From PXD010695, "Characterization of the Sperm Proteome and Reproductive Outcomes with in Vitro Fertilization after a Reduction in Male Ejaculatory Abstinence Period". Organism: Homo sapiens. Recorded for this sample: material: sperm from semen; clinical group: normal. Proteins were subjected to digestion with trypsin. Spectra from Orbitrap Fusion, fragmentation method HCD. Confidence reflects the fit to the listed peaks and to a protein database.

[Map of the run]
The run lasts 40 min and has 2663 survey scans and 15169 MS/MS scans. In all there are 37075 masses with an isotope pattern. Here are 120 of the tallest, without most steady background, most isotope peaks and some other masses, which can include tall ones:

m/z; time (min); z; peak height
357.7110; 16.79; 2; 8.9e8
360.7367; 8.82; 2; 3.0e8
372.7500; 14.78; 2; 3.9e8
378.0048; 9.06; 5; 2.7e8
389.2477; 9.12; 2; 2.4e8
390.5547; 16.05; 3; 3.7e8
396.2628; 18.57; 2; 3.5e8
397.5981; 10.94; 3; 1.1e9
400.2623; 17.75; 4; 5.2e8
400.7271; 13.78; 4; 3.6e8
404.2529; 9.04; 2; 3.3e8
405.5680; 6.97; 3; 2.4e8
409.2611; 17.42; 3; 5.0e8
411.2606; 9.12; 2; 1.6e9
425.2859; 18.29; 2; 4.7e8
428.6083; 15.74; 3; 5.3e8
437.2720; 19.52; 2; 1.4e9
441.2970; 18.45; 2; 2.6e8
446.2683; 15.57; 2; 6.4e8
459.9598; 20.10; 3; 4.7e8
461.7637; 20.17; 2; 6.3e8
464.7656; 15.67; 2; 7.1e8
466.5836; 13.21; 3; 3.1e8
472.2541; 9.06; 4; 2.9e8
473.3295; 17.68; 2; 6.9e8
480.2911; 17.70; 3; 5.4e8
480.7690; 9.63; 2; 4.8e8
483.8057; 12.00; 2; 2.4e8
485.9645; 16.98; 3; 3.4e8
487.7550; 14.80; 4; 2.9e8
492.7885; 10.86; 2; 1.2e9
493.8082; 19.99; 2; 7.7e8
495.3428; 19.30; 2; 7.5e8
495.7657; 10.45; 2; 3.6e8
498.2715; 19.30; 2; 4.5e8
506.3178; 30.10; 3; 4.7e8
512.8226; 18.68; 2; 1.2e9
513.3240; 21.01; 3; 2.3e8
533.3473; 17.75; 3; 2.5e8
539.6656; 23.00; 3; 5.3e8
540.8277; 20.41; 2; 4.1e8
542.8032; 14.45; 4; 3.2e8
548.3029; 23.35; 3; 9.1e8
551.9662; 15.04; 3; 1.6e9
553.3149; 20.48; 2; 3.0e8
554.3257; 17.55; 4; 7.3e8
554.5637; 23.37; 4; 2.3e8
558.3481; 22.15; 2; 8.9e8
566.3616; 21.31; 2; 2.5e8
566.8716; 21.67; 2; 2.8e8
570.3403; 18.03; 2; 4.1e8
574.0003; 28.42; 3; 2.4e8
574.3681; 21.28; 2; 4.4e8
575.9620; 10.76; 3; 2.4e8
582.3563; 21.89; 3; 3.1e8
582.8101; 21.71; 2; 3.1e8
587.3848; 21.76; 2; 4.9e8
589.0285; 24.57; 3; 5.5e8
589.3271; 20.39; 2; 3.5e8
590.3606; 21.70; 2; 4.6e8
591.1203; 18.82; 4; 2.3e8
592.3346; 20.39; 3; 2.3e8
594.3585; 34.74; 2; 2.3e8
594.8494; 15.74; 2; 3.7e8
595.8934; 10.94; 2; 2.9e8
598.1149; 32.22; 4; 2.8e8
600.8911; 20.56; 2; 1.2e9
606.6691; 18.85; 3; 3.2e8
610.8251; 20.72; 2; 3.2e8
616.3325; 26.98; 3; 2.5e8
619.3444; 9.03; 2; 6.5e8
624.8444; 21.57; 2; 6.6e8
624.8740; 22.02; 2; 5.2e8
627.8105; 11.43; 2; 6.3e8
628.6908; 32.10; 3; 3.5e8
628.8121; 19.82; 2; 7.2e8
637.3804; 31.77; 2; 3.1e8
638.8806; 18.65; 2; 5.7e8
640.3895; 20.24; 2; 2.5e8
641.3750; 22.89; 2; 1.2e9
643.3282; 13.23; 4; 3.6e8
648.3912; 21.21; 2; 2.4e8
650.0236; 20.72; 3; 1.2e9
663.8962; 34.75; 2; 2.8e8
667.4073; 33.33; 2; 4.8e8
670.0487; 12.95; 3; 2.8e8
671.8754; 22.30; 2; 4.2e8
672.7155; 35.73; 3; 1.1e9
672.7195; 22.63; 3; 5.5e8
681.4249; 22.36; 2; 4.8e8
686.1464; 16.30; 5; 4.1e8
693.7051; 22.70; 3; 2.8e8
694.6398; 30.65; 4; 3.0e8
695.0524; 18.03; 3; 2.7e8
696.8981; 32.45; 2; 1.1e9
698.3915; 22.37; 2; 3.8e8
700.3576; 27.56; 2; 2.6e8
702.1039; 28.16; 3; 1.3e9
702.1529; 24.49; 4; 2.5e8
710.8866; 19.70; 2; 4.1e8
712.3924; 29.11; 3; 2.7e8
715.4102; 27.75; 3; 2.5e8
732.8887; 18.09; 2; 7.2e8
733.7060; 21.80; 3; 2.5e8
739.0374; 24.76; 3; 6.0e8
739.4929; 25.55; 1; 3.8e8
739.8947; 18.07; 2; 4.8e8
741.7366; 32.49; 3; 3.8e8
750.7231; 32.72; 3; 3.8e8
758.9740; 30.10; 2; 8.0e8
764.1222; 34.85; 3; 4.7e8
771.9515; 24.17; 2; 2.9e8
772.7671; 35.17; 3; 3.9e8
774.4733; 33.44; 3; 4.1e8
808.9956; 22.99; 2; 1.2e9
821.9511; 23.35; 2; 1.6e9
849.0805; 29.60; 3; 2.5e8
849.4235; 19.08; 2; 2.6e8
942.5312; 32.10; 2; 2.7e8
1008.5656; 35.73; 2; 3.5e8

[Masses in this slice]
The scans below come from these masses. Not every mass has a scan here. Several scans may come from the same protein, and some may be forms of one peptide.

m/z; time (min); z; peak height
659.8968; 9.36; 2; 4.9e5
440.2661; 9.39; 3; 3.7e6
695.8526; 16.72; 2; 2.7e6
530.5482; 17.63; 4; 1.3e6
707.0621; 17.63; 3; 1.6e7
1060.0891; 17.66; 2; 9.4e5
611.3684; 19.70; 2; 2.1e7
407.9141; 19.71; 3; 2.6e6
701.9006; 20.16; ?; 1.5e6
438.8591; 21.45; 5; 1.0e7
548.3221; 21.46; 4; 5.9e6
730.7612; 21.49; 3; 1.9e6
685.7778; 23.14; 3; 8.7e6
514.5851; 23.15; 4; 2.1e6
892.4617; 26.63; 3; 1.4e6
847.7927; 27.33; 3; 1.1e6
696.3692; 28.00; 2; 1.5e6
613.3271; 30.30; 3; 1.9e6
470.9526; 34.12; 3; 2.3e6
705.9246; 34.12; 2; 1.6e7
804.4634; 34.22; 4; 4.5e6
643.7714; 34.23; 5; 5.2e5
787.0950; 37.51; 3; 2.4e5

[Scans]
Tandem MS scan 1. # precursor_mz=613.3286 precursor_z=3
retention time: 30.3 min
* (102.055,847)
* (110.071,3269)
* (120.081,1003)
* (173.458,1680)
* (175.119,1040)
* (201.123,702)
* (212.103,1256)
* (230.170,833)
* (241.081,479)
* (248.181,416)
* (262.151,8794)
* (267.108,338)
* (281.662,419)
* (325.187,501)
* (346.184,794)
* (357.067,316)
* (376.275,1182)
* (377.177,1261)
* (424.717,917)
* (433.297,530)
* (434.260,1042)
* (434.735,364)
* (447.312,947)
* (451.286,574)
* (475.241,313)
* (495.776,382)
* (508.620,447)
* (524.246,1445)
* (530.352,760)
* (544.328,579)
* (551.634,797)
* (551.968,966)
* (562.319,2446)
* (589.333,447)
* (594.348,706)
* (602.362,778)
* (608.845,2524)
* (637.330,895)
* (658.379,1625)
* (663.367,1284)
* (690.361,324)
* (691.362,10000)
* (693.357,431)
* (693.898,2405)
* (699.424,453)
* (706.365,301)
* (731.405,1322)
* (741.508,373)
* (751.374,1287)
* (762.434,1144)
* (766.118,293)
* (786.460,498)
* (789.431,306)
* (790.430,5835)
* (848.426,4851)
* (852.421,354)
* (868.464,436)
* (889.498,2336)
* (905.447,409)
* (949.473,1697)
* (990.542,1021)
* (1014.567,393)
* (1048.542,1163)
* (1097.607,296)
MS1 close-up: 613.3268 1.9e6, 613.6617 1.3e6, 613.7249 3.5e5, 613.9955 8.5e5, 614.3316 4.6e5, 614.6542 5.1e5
Ion assignments: 691.362 is b4 | 262.151 is y2 | 790.430 is b5 | 848.426 is y7 | 562.319 is b3 | 889.498 is b6 | 949.473 is y8 | 524.246 is y4 | 751.374 is y6 | 663.367 is a4 | 377.177 is y3 | 212.103 is PN internal | 1048.542 is y9 | 762.434 is a5 | 434.260 is b2 | 175.119 is y1 | 990.542 is b7 | 120.081 is immonium F | 424.717 is y7(2+) | 637.330 is y5 | 102.055 is immonium E | 230.170 is whole tag | 201.123 is VT internal | 325.187 is PNI internal | 475.241 is y8(2+)
Match: (+229.16)-GFQEVVTPNIFN(+0.98)SR (99%)
Protein: Threonine--tRNA ligase 1, cytoplasmic (TARS1, P26639)

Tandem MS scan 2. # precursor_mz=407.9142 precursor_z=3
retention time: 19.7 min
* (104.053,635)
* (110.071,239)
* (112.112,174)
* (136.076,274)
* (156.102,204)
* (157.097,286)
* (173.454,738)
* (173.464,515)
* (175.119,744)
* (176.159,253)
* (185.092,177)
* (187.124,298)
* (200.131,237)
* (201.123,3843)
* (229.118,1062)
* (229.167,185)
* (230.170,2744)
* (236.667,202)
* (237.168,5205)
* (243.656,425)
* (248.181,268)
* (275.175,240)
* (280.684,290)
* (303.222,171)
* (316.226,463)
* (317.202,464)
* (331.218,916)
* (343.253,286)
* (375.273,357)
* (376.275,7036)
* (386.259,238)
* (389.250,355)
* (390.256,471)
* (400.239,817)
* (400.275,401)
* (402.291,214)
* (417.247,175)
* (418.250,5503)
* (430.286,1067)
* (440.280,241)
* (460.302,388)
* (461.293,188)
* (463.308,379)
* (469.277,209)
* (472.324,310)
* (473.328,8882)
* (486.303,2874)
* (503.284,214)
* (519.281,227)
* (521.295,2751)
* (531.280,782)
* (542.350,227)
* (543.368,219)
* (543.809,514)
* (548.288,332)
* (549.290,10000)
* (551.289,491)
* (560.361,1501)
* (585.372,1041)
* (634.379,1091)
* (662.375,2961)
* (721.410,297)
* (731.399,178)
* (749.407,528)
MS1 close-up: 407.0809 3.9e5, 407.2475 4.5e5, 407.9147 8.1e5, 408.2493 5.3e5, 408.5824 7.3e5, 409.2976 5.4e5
Ion assignments: 549.290 is b3 | 473.328 is y2 | 376.275 is y1 | 418.250 is b2 | 237.168 is y2(2+) | 201.123 is LS internal | 662.375 is b4 | 521.295 is a3 | 230.170 is whole tag | 560.361 is y3 | 634.379 is a4 | 331.218 is b1 | 400.239 is b2-H2O | 531.280 is b3-H2O | 104.053 is immonium M | 749.407 is b5 | 390.256 is a2 | 721.410 is a5 | 280.684 is y3(2+) | 157.097 is SP-CO internal | 542.350 is y3-H2O | 731.399 is b5-H2O | 185.092 is SP internal | 303.222 is a1
Match: (+229.16)-TSMLSPK(+229.16) (99%)
Protein: Vacuolar protein sorting-associated protein 35 (VPS35, Q96QK1)

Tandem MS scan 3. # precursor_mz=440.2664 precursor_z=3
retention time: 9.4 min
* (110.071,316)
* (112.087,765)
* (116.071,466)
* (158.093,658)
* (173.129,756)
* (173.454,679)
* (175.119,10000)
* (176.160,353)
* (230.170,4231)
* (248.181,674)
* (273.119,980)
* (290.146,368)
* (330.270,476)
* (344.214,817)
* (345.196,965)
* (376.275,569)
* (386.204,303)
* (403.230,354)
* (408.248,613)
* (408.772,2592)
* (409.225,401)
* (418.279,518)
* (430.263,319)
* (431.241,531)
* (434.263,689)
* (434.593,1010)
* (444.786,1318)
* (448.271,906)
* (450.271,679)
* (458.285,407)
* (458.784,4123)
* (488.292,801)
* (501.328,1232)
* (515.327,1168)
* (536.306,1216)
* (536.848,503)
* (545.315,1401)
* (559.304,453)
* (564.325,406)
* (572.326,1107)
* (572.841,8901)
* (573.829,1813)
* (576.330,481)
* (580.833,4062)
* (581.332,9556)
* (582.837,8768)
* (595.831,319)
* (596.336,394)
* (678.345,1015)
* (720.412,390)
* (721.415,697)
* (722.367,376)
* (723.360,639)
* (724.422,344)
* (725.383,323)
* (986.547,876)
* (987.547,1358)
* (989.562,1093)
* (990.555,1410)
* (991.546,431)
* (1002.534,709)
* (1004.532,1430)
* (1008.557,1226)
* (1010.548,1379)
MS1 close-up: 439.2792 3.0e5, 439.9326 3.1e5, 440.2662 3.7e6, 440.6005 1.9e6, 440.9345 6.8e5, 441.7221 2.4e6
Ion assignments: 175.119 is y1 | 572.841 is b6(2+) | 230.170 is whole tag | 458.784 is b4(2+) | 515.327 is b5(2+) | 434.593 is precursor-NH3(3+) | 273.119 is y2-NH3 | 344.214 is b1 | 488.292 is y6(2+) | 112.087 is immonium R-NH3 | 434.263 is precursor-H2O(3+) | 450.271 is b4-NH3(2+) | 158.093 is y1-NH3 | 431.241 is b2 | 559.304 is b3 | 564.325 is b6-NH3(2+) | 290.146 is y2 | 403.230 is y3 | 386.204 is y3-NH3
Match: (+229.16)-NSQK(+229.16)IDR (99%)
Protein: Glutaredoxin-3 (GLRX3, O76003)

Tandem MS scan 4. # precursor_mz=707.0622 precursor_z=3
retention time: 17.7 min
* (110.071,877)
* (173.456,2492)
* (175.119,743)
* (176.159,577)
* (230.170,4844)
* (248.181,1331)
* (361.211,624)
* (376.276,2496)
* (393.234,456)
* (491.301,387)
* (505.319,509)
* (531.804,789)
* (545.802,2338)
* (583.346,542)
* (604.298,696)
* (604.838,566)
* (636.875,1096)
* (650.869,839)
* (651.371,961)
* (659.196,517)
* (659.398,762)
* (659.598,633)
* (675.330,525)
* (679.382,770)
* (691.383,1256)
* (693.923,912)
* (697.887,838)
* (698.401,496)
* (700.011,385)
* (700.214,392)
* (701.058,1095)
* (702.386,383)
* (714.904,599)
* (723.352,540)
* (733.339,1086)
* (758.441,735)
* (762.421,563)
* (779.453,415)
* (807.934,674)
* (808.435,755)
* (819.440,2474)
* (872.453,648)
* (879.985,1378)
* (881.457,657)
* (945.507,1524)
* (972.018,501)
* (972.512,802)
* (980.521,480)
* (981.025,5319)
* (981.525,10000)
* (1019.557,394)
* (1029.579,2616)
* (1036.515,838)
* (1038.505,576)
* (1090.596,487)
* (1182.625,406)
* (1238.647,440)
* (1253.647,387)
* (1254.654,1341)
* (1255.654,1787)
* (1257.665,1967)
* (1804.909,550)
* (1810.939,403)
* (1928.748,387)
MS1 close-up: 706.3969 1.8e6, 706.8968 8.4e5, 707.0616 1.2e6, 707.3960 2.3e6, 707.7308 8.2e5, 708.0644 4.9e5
Ion assignments: 230.170 is whole tag | 1029.579 is y8 | 376.276 is y1 | 819.440 is y6 | 545.802 is b6(2+) | 879.985 is y13(2+) | 691.383 is y4 | 701.058 is precursor-H2O(3+) | 733.339 is b5 | 651.371 is b8(2+) 13C | 693.923 is y9(2+) | 650.869 is b8(2+) | 679.382 is b9(2+) | 808.435 is b12(2+) 13C | 758.441 is y10(2+) | 604.298 is b4 | 807.934 is b12(2+) | 872.453 is b13(2+) | 361.211 is b1 | 714.904 is b10(2+) | 762.421 is y5 | 505.319 is y2 | 1090.596 is b6
Match: (+229.16)-MGGEEK(+229.16)PIGAGEEK(+229.16) (99%)
Protein: Threonine--tRNA ligase 1, cytoplasmic (TARS1, P26639)

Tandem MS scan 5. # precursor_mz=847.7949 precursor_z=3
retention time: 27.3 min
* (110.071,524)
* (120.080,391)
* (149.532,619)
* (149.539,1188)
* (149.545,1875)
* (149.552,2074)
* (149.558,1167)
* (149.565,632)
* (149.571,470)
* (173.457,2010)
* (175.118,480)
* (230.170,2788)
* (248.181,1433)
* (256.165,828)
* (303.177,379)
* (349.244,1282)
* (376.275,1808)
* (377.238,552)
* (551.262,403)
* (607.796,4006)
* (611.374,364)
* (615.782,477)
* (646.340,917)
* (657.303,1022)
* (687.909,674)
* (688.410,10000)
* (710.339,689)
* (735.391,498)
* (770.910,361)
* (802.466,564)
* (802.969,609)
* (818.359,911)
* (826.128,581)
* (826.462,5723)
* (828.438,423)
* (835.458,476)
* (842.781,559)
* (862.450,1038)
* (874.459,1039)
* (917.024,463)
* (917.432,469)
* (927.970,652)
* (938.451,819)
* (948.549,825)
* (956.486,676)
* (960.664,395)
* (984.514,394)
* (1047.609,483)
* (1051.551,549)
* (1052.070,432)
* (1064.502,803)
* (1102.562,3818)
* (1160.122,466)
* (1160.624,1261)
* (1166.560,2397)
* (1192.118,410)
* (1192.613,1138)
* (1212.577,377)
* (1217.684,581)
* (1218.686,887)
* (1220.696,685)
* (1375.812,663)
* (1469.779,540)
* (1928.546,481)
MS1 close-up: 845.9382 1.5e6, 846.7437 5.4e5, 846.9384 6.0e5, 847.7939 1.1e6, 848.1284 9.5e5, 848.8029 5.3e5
Ion assignments: 688.410 is y8(2+) | 826.462 is precursor-CH4SO(3+) | 1102.562 is b8-CH4SO | 230.170 is whole tag | 1166.560 is b8 | 376.275 is y1 | 349.244 is a1 | 646.340 is b4-CH4SO | 938.451 is b6 | 710.339 is b4 | 1375.812 is y8 | 802.969 is y10(2+) 13C | 802.466 is y10(2+) | 377.238 is b1 | 960.664 is y4 | 120.080 is immonium F | 611.374 is y6(2+)
Match: (+229.16)-FM(+15.99)ADIDLDPGC(+57.02)TLNK(+229.16)K(+229.16) (99%)
Protein: Threonine--tRNA ligase 1, cytoplasmic (TARS1, P26639)

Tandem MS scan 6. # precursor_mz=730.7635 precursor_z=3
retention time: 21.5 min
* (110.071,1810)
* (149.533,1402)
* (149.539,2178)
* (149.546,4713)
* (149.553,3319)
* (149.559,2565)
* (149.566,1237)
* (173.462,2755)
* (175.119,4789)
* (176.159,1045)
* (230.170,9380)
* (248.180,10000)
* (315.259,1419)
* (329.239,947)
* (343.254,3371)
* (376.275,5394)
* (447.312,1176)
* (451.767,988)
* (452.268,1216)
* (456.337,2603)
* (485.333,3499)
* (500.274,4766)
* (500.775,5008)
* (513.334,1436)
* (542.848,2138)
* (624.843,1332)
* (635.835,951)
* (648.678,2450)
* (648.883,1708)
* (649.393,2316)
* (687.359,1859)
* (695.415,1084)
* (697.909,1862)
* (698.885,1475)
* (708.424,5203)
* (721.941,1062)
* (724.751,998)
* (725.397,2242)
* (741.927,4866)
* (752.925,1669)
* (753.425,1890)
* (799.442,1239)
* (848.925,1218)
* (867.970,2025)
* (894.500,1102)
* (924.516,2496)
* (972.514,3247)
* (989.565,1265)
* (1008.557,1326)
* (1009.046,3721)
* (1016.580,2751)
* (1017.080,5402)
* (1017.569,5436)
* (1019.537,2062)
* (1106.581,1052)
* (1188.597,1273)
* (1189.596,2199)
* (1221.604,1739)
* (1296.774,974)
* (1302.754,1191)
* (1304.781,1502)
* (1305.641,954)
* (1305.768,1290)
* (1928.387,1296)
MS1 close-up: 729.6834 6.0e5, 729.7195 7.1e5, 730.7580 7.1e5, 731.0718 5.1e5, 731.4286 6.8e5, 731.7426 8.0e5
Ion assignments: 230.170 is whole tag | 376.275 is y1 | 708.424 is b4 | 741.927 is y8(2+) | 485.333 is y4(2+) | 343.254 is b1 | 456.337 is b2 | 924.516 is y11(2+) | 542.848 is y5(2+) | 867.970 is y10(2+) | 110.071 is immonium H | 1221.604 is b8 | 648.883 is y7(2+) | 513.334 is y2 | 315.259 is a1 | 799.442 is y9(2+) | 894.500 is b5 | 1106.581 is b7 | 724.751 is precursor-H2O(3+) | 1296.774 is y7
Match: (+229.16)-ILHDWPDDK(+229.16)VHK(+229.16) (99%)
Protein: Probable bifunctional dTTP/UTP pyrophosphatase/methyltransferase protein (ASMTL, O95671)

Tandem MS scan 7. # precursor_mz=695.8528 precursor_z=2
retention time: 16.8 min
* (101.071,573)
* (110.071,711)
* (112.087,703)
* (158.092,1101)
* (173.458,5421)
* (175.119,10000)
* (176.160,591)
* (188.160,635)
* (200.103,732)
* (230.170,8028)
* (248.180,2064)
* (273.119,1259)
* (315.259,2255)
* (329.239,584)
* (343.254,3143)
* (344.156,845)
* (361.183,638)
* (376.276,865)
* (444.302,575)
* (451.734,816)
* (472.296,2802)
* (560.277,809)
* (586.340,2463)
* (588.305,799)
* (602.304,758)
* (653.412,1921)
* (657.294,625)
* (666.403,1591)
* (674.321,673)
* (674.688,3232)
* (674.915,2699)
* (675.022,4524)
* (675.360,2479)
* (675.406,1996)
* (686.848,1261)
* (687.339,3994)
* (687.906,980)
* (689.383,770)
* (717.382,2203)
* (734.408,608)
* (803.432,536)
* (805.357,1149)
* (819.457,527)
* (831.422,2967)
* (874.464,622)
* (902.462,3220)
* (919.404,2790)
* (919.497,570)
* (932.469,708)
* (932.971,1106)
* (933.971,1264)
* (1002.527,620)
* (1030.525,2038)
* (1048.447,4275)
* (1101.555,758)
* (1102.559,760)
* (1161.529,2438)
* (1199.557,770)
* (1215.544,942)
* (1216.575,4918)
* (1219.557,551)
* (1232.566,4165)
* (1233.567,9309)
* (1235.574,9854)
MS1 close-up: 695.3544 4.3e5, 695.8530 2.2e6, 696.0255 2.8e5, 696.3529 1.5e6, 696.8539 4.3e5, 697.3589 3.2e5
Ion assignments: 175.119 is y1 | 230.170 is whole tag | 1216.575 is b9 | 1048.447 is y9 | 687.339 is precursor-NH3(2+) | 902.462 is b6 | 343.254 is b1 | 831.422 is b5 | 472.296 is b2 | 919.404 is y8 | 586.340 is b3 | 315.259 is a1 | 717.382 is b4 | 1030.525 is b7 | 686.848 is precursor-H2O(2+) | 273.119 is y2-NH3 | 805.357 is y7 | 158.092 is y1-NH3 | 344.156 is y3-NH3 | 560.277 is y5 | 1199.557 is b9-NH3 | 689.383 is a4 | 1102.559 is b8 13C | 1101.555 is b8 | 200.103 is AQ internal | 112.087 is immonium R-NH3 | 674.321 is y6 | 361.183 is y3 | 657.294 is y6-NH3 | 874.464 is a6 | 1002.527 is a7 | 444.302 is a2 | 101.071 is immonium Q | 803.432 is a5
Match: (+229.16)-LENMNAQADR (99%)
Protein: Testis-specific Y-encoded-like protein 5 (TSPYL5, Q86VY4)

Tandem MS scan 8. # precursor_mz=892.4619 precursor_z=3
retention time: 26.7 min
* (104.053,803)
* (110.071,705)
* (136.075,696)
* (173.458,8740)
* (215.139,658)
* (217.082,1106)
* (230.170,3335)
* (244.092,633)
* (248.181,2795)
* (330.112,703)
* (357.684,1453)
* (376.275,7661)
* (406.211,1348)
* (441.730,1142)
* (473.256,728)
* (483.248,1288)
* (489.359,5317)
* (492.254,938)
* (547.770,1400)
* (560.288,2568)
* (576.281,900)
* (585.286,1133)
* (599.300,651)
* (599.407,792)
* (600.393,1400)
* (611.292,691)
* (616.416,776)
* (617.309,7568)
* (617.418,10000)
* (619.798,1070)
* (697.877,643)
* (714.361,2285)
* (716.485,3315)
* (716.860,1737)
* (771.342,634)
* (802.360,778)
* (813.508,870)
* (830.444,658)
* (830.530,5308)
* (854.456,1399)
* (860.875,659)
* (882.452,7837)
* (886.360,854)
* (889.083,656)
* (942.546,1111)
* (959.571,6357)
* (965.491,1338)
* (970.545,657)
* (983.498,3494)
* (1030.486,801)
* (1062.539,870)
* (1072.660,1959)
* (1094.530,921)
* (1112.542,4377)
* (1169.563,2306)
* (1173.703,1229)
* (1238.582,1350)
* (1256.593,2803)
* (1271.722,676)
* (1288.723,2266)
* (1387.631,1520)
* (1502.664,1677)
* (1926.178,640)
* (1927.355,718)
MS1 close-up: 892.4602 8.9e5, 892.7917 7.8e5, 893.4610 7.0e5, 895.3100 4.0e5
Ion assignments: 617.418 is y3 | 882.452 is b8 | 376.275 is y1 | 617.309 is b5 | 959.571 is y6 | 489.359 is y2 | 830.530 is y5 | 1112.542 is b10 | 983.498 is b9 | 230.170 is whole tag | 716.485 is y4 | 1256.593 is b12 | 560.288 is b4 | 1169.563 is b11 | 714.361 is b6 | 1288.723 is y9 | 1072.660 is y7 | 1502.664 is b14 | 1387.631 is b13 | 600.393 is y3-NH3 | 854.456 is a8 | 1238.582 is b12-H2O | 965.491 is b9-H2O | 1173.703 is y8 | 942.546 is y6-NH3 | 217.082 is DT internal | 1094.530 is b10-H2O | 813.508 is y5-NH3 | 104.053 is immonium M | 599.407 is y3-H2O | 473.256 is b3 | 215.139 is TL internal | 599.300 is b5-H2O | 244.092 is EN internal
Match: (+229.16)-DAGSGPPATEGSMDTLENVQLK(+229.16) (99%)
Protein: Testis-specific Y-encoded-like protein 5 (TSPYL5, Q86VY4)

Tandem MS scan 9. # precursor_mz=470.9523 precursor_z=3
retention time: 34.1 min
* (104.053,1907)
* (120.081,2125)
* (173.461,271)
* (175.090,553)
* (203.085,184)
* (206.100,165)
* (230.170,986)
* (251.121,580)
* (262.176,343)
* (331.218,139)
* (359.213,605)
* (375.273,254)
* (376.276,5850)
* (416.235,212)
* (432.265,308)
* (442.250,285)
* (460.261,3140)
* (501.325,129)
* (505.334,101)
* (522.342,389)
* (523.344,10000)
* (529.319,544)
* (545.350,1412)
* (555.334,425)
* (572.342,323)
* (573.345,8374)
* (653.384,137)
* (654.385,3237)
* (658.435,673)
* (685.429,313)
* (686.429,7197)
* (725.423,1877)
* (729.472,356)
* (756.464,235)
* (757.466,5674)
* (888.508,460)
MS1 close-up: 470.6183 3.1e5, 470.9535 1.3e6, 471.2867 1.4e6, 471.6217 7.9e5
Ion assignments: 523.344 is y2 | 573.345 is b3 | 686.429 is b4 | 376.276 is y1 | 757.466 is b5 | 654.385 is y3 | 460.261 is b2 | 120.081 is immonium F | 104.053 is immonium M | 725.423 is y4 | 545.350 is a3 | 230.170 is whole tag | 658.435 is a4 | 359.213 is b1 | 175.090 is AM-CO internal | 888.508 is b6 | 555.334 is b3-H2O | 729.472 is a5 | 262.176 is y2(2+) | 432.265 is a2 | 442.250 is b2-H2O | 203.085 is AM internal | 331.218 is a1 | 505.334 is y2-H2O
Match: (+229.16)-ETLLAMFK(+229.16) (99%)
Protein: Threonine--tRNA ligase 1, cytoplasmic (TARS1, P26639)

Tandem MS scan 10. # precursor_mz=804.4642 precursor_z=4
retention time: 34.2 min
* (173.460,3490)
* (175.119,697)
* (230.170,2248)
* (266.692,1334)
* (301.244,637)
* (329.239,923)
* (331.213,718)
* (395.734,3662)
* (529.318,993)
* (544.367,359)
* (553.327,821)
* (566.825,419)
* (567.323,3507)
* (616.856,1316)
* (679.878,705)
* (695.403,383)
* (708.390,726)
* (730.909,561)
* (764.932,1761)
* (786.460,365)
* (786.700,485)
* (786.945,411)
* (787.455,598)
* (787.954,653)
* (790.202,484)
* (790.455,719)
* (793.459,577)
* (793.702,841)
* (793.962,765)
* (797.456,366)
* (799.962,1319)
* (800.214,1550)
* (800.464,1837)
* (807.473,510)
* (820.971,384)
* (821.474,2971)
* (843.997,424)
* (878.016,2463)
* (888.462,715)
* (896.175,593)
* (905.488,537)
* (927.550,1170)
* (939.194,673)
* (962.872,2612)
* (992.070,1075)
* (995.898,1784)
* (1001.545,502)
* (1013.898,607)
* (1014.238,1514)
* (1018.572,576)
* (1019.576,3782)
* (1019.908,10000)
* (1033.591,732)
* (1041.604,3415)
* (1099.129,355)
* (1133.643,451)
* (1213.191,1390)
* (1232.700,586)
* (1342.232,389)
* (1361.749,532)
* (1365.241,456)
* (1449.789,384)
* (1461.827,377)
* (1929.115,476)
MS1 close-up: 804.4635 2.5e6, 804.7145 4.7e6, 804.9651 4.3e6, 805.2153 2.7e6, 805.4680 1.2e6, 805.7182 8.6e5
Ion assignments: 395.734 is y4(2+) | 567.323 is b6(2+) | 1041.604 is y17(2+) | 821.474 is b12(2+) | 962.872 is y22(3+) | 878.016 is b13(2+) | 230.170 is whole tag | 800.464 is precursor-NH3(4+) 13C | 764.932 is b11(2+) | 800.214 is precursor-NH3(4+) | 1014.238 is b22(3+) | 1213.191 is b19(2+) | 266.692 is y2(2+) | 799.962 is precursor-H2O(4+) | 616.856 is y8(2+) | 927.550 is b14(2+) | 992.070 is b15(2+) | 529.318 is b3 | 329.239 is b1 | 1033.591 is b16-H2O(2+) | 708.390 is b10(2+) | 790.455 is y4 | 331.213 is y3(2+) | 888.462 is y5-NH3 | 679.878 is b9(2+) | 175.119 is y1 | 939.194 is y21(3+) | 787.954 is y11(2+) 13C | 301.244 is a1 | 787.455 is y11(2+) | 896.175 is y20(3+) | 1232.700 is y8 | 1018.572 is y6 | 730.909 is y10(2+) | 905.488 is y5 | 1361.749 is y9 | 1001.545 is y6-NH3 | 1133.643 is b6 | 843.997 is y12(2+) | 1342.232 is b21(2+) | 1099.129 is b17(2+)
Match: (+229.16)-VAESC(+57.02)K(+229.16)PGAGLLLVETLLDEEK(+229.16)R (99%)
Protein: Probable bifunctional dTTP/UTP pyrophosphatase/methyltransferase protein (ASMTL, O95671)

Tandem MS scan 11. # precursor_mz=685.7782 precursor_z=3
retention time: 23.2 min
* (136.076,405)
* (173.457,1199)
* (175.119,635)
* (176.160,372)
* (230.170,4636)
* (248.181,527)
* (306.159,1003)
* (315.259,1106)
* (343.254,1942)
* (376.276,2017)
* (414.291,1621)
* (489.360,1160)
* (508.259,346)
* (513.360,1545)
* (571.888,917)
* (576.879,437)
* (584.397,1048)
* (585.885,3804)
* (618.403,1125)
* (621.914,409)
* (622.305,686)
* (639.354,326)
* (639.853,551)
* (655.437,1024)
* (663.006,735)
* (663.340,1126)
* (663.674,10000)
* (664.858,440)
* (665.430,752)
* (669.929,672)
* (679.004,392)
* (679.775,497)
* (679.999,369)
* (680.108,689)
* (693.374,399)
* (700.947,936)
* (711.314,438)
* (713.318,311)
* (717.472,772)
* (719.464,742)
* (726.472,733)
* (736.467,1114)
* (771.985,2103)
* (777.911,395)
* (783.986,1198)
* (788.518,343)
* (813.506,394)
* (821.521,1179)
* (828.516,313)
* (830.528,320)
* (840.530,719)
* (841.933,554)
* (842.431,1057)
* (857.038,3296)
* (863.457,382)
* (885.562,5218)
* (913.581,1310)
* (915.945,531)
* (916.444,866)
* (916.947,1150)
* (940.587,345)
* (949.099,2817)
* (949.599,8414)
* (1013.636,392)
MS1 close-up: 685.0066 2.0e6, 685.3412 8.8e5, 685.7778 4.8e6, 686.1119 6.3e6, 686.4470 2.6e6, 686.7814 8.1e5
Ion assignments: 885.562 is y6 | 230.170 is whole tag | 585.885 is b8(2+) | 857.038 is y13(2+) | 771.985 is y11(2+) | 376.276 is y1 | 343.254 is b1 | 414.291 is b2 | 513.360 is b3 | 783.986 is b12(2+) | 821.521 is y12(2+) | 489.360 is y2 | 618.403 is y3 | 736.467 is y10(2+) | 315.259 is a1 | 584.397 is b4 | 655.437 is b5 | 700.947 is y9(2+) | 717.472 is y4 | 665.430 is y8(2+) | 719.464 is b11(2+) | 726.472 is b6 | 840.530 is b13(2+) | 680.108 is precursor-NH3(3+) | 669.929 is b10(2+) | 679.775 is precursor-H2O(3+) | 576.879 is b8-H2O(2+) | 621.914 is y7(2+) | 813.506 is b7
Match: (+229.16)-IAVAAASK(+229.16)PAVEIK(+229.16) (99%)
Protein: Cellular retinoic acid-binding protein 2 (CRABP2, P29373)

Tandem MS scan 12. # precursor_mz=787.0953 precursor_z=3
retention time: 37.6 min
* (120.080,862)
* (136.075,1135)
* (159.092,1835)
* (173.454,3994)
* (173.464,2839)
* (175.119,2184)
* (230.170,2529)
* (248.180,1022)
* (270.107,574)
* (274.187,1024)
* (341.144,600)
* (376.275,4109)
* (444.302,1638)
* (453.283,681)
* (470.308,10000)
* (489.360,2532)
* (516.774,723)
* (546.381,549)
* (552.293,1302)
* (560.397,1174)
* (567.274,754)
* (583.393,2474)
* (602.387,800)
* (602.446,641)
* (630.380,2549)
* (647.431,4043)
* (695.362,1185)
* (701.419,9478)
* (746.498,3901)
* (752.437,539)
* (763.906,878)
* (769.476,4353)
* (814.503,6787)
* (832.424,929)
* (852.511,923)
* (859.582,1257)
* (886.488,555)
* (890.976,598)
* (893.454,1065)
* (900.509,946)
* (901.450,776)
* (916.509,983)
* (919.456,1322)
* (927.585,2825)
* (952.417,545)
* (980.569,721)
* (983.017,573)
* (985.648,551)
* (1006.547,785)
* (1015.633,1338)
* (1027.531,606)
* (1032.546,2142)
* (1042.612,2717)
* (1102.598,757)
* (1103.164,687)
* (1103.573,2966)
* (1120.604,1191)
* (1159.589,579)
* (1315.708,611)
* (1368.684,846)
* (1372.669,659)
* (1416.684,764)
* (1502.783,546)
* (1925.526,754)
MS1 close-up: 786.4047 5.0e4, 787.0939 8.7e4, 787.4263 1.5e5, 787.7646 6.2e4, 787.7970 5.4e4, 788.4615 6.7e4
Ion assignments: 470.308 is y4 | 701.419 is b4 | 814.503 is b5 | 769.476 is y6 | 927.585 is b6 | 1042.612 is b7 | 630.380 is b3 | 230.170 is whole tag | 583.393 is y5 | 175.119 is y1 | 159.092 is immonium W | 444.302 is b2 | 274.187 is y2 | 916.509 is y7 | 852.511 is y7-CH4SO | 1368.684 is y12-CH4SO | 602.387 is a3 | 980.569 is y8-CH4SO | 453.283 is y4-NH3 | 1315.708 is b10 | 1027.531 is y8-NH3 | 1159.589 is y9 | 752.437 is y6-NH3
Match: (+229.16)-TLWAILDGTDQM(+15.99)WLPVVR (99%)
Protein: Phosphoglycerate mutase 2 (PGAM2, P15259)

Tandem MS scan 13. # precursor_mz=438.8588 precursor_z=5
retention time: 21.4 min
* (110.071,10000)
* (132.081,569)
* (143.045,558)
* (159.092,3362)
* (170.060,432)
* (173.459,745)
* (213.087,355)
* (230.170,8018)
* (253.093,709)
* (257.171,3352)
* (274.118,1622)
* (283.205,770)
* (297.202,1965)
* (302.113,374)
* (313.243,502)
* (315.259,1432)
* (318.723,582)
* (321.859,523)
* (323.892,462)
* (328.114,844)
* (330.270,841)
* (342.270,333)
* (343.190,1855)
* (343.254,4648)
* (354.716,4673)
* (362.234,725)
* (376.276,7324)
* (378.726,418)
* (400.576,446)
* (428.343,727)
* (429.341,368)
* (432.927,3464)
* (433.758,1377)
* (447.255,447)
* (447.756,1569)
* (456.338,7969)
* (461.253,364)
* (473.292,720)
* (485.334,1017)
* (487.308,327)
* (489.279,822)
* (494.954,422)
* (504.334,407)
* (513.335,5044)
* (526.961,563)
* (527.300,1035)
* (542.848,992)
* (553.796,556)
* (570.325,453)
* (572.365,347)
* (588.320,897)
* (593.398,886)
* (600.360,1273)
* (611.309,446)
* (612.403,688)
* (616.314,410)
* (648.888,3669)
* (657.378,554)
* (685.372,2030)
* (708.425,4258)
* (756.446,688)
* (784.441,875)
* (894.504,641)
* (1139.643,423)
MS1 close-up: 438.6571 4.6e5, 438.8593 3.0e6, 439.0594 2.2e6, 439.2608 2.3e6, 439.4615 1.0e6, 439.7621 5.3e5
The same neutral mass as scan 6, at another charge and at about the same time. Shared peaks include that scan's b2, b4, b5, y1, y2, y4(2+), y5(2+) and y7(2+).
Ion assignments: 110.071 is immonium H | 230.170 is whole tag | 456.338 is b2 | 376.276 is y1 | 513.335 is y2 | 354.716 is b4(2+) | 343.254 is b1 | 708.425 is b4 | 648.888 is y7(2+) | 432.927 is y7(3+) | 159.092 is immonium W | 257.171 is y2(2+) | 685.372 is PDDK(+229.16) internal | 297.202 is b3(2+) | 274.118 is DW-CO internal | 447.756 is b5(2+) | 315.259 is a1 | 600.360 is y6(2+) | 527.300 is b9(3+) 13C | 485.334 is y4(2+) | 542.848 is y5(2+) | 588.320 is DDK(+229.16) internal | 593.398 is b3 | 784.441 is PDDK(+229.16)V internal | 328.114 is PDD internal | 428.343 is a2 | 362.234 is y5(3+) | 473.292 is DK(+229.16) internal | 253.093 is HD internal | 612.403 is y3 | 894.504 is b5 | 526.961 is b9(3+) | 553.796 is b7(2+) | 323.892 is y4(3+) | 611.309 is b8(2+) | 400.576 is y6(3+) | 494.954 is y8(3+) | 302.113 is DW internal | 213.087 is PD internal | 572.365 is DK(+229.16)V internal
Match: (+229.16)-ILHDWPDDK(+229.16)VHK(+229.16) (99%)
Protein: Probable bifunctional dTTP/UTP pyrophosphatase/methyltransferase protein (ASMTL, O95671)

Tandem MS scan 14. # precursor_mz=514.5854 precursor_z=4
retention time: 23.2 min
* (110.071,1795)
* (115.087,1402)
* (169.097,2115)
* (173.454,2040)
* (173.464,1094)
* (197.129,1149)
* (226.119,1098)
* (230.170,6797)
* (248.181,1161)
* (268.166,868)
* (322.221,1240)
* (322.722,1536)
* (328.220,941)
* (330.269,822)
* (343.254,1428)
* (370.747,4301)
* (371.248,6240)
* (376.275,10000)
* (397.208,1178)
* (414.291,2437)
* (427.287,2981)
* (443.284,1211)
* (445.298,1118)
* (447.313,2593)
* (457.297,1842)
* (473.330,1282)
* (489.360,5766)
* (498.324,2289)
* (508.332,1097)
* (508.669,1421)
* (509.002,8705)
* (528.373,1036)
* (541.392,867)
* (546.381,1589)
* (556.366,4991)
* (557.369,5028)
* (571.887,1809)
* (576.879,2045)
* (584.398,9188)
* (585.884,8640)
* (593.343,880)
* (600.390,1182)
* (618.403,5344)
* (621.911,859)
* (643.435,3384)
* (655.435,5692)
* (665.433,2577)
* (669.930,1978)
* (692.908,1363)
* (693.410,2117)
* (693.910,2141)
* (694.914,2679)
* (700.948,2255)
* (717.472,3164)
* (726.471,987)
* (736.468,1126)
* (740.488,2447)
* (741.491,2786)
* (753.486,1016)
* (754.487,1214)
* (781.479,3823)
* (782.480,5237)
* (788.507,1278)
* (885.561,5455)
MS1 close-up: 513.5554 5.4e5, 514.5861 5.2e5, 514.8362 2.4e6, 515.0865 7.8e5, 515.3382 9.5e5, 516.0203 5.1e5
The same neutral mass as scan 11, in a different charge state and at about the same time. The peaks in common include that scan's y2, y3, y4, y6, y7(2+), y8(2+), y9(2+) and y10(2+).
Ion assignments: 376.275 is y1 | 584.398 is b4 | 585.884 is b8(2+) | 230.170 is whole tag | 489.360 is y2 | 655.435 is b5 | 885.561 is y6 | 618.403 is y3 | 717.472 is y4 | 427.287 is SK(+229.16)-H2O internal | 665.433 is y8(2+) | 414.291 is b2 | 700.948 is y9(2+) | 169.097 is PA internal | 576.879 is b8-H2O(2+) | 669.930 is b10(2+) | 343.254 is b1 | 788.507 is y5 | 443.284 is y6(2+) | 600.390 is y3-H2O | 397.208 is PAVE internal | 736.468 is y10(2+) | 445.298 is SK(+229.16) internal | 726.471 is b6 | 268.166 is PAV internal | 621.911 is y7(2+)
Match: (+229.16)-IAVAAASK(+229.16)PAVEIK(+229.16) (99%)
Protein: Cellular retinoic acid-binding protein 2 (CRABP2, P29373)

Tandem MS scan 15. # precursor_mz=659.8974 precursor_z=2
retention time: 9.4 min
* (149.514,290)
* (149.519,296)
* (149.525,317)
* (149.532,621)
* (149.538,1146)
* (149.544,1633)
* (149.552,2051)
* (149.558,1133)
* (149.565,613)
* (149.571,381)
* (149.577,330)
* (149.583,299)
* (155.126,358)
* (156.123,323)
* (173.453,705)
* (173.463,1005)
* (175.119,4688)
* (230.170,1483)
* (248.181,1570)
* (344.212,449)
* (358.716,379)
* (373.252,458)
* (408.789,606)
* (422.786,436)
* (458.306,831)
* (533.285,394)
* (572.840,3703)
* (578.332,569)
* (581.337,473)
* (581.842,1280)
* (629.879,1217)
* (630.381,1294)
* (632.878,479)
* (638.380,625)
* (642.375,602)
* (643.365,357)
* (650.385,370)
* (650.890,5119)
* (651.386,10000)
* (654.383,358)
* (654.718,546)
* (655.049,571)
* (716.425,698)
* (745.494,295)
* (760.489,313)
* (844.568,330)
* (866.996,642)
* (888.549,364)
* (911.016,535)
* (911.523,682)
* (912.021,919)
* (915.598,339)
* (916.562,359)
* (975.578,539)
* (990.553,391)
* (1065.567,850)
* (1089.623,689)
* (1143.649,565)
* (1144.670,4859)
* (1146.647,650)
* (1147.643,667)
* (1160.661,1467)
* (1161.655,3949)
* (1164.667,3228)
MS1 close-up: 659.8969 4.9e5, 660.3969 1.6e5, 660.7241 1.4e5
The same neutral mass as scan 3, at another charge and at about the same time. The peaks in common include scan 3's b1, b6(2+) and y1.
Ion assignments: 651.386 is precursor-NH3(2+) | 650.890 is precursor-H2O(2+) | 1144.670 is b6 | 175.119 is y1 | 572.840 is b6(2+) | 230.170 is whole tag | 975.578 is y6 | 344.212 is b1 | 888.549 is y5 | 916.562 is b4 | 760.489 is y4
Match: (+229.16)-NSQK(+229.16)IDR (90%)
Protein: Glutaredoxin-3 (GLRX3, O76003)

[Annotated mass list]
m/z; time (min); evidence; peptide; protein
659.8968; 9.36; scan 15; (+229.16)-NSQK(+229.16)IDR; GLRX3
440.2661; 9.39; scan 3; (+229.16)-NSQK(+229.16)IDR; GLRX3
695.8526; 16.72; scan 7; (+229.16)-LENMNAQADR; TSPYL5
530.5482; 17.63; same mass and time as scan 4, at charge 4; (+229.16)-MGGEEK(+229.16)PIGAGEEK(+229.16); TARS1
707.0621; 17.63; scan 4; (+229.16)-MGGEEK(+229.16)PIGAGEEK(+229.16); TARS1
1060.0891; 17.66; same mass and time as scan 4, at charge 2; (+229.16)-MGGEEK(+229.16)PIGAGEEK(+229.16); TARS1
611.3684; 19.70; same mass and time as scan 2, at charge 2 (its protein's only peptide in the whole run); (+229.16)-TSMLSPK(+229.16); VPS35 (rests on one peptide)
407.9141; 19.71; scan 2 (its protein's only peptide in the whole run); (+229.16)-TSMLSPK(+229.16); VPS35 (rests on one peptide)
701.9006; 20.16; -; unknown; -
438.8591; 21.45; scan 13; (+229.16)-ILHDWPDDK(+229.16)VHK(+229.16); ASMTL
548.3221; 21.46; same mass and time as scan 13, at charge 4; (+229.16)-ILHDWPDDK(+229.16)VHK(+229.16); ASMTL
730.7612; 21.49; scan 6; (+229.16)-ILHDWPDDK(+229.16)VHK(+229.16); ASMTL
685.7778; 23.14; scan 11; (+229.16)-IAVAAASK(+229.16)PAVEIK(+229.16); CRABP2
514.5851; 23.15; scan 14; (+229.16)-IAVAAASK(+229.16)PAVEIK(+229.16); CRABP2
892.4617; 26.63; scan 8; (+229.16)-DAGSGPPATEGSMDTLENVQLK(+229.16); TSPYL5
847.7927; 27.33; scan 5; (+229.16)-FM(+15.99)ADIDLDPGC(+57.02)TLNK(+229.16)K(+229.16); TARS1
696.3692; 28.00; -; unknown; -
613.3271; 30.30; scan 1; (+229.16)-GFQEVVTPNIFN(+0.98)SR; TARS1
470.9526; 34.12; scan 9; (+229.16)-ETLLAMFK(+229.16); TARS1
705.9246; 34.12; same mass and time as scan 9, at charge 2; (+229.16)-ETLLAMFK(+229.16); TARS1
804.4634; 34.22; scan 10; (+229.16)-VAESC(+57.02)K(+229.16)PGAGLLLVETLLDEEK(+229.16)R; ASMTL
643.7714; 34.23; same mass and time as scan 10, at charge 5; (+229.16)-VAESC(+57.02)K(+229.16)PGAGLLLVETLLDEEK(+229.16)R; ASMTL
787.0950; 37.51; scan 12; (+229.16)-TLWAILDGTDQM(+15.99)WLPVVR; PGAM2

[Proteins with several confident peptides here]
- Scans 1, 4, 5 and 9: 4 peptides of Threonine--tRNA ligase 1, cytoplasmic (TARS1, P26639). These scans cover residues 13-26, 224-231, 368-381 and 646-661 of its 723 residues.
- Scans 6, 10 and 13: 2 peptides of Probable bifunctional dTTP/UTP pyrophosphatase/methyltransferase protein (ASMTL, O95671). These scans cover residues 526-537 and 542-564 of its 621 residues.
- Scans 7 and 8: 2 peptides of Testis-specific Y-encoded-like protein 5 (TSPYL5, Q86VY4). These scans cover residues 190-221 of its 417 residues.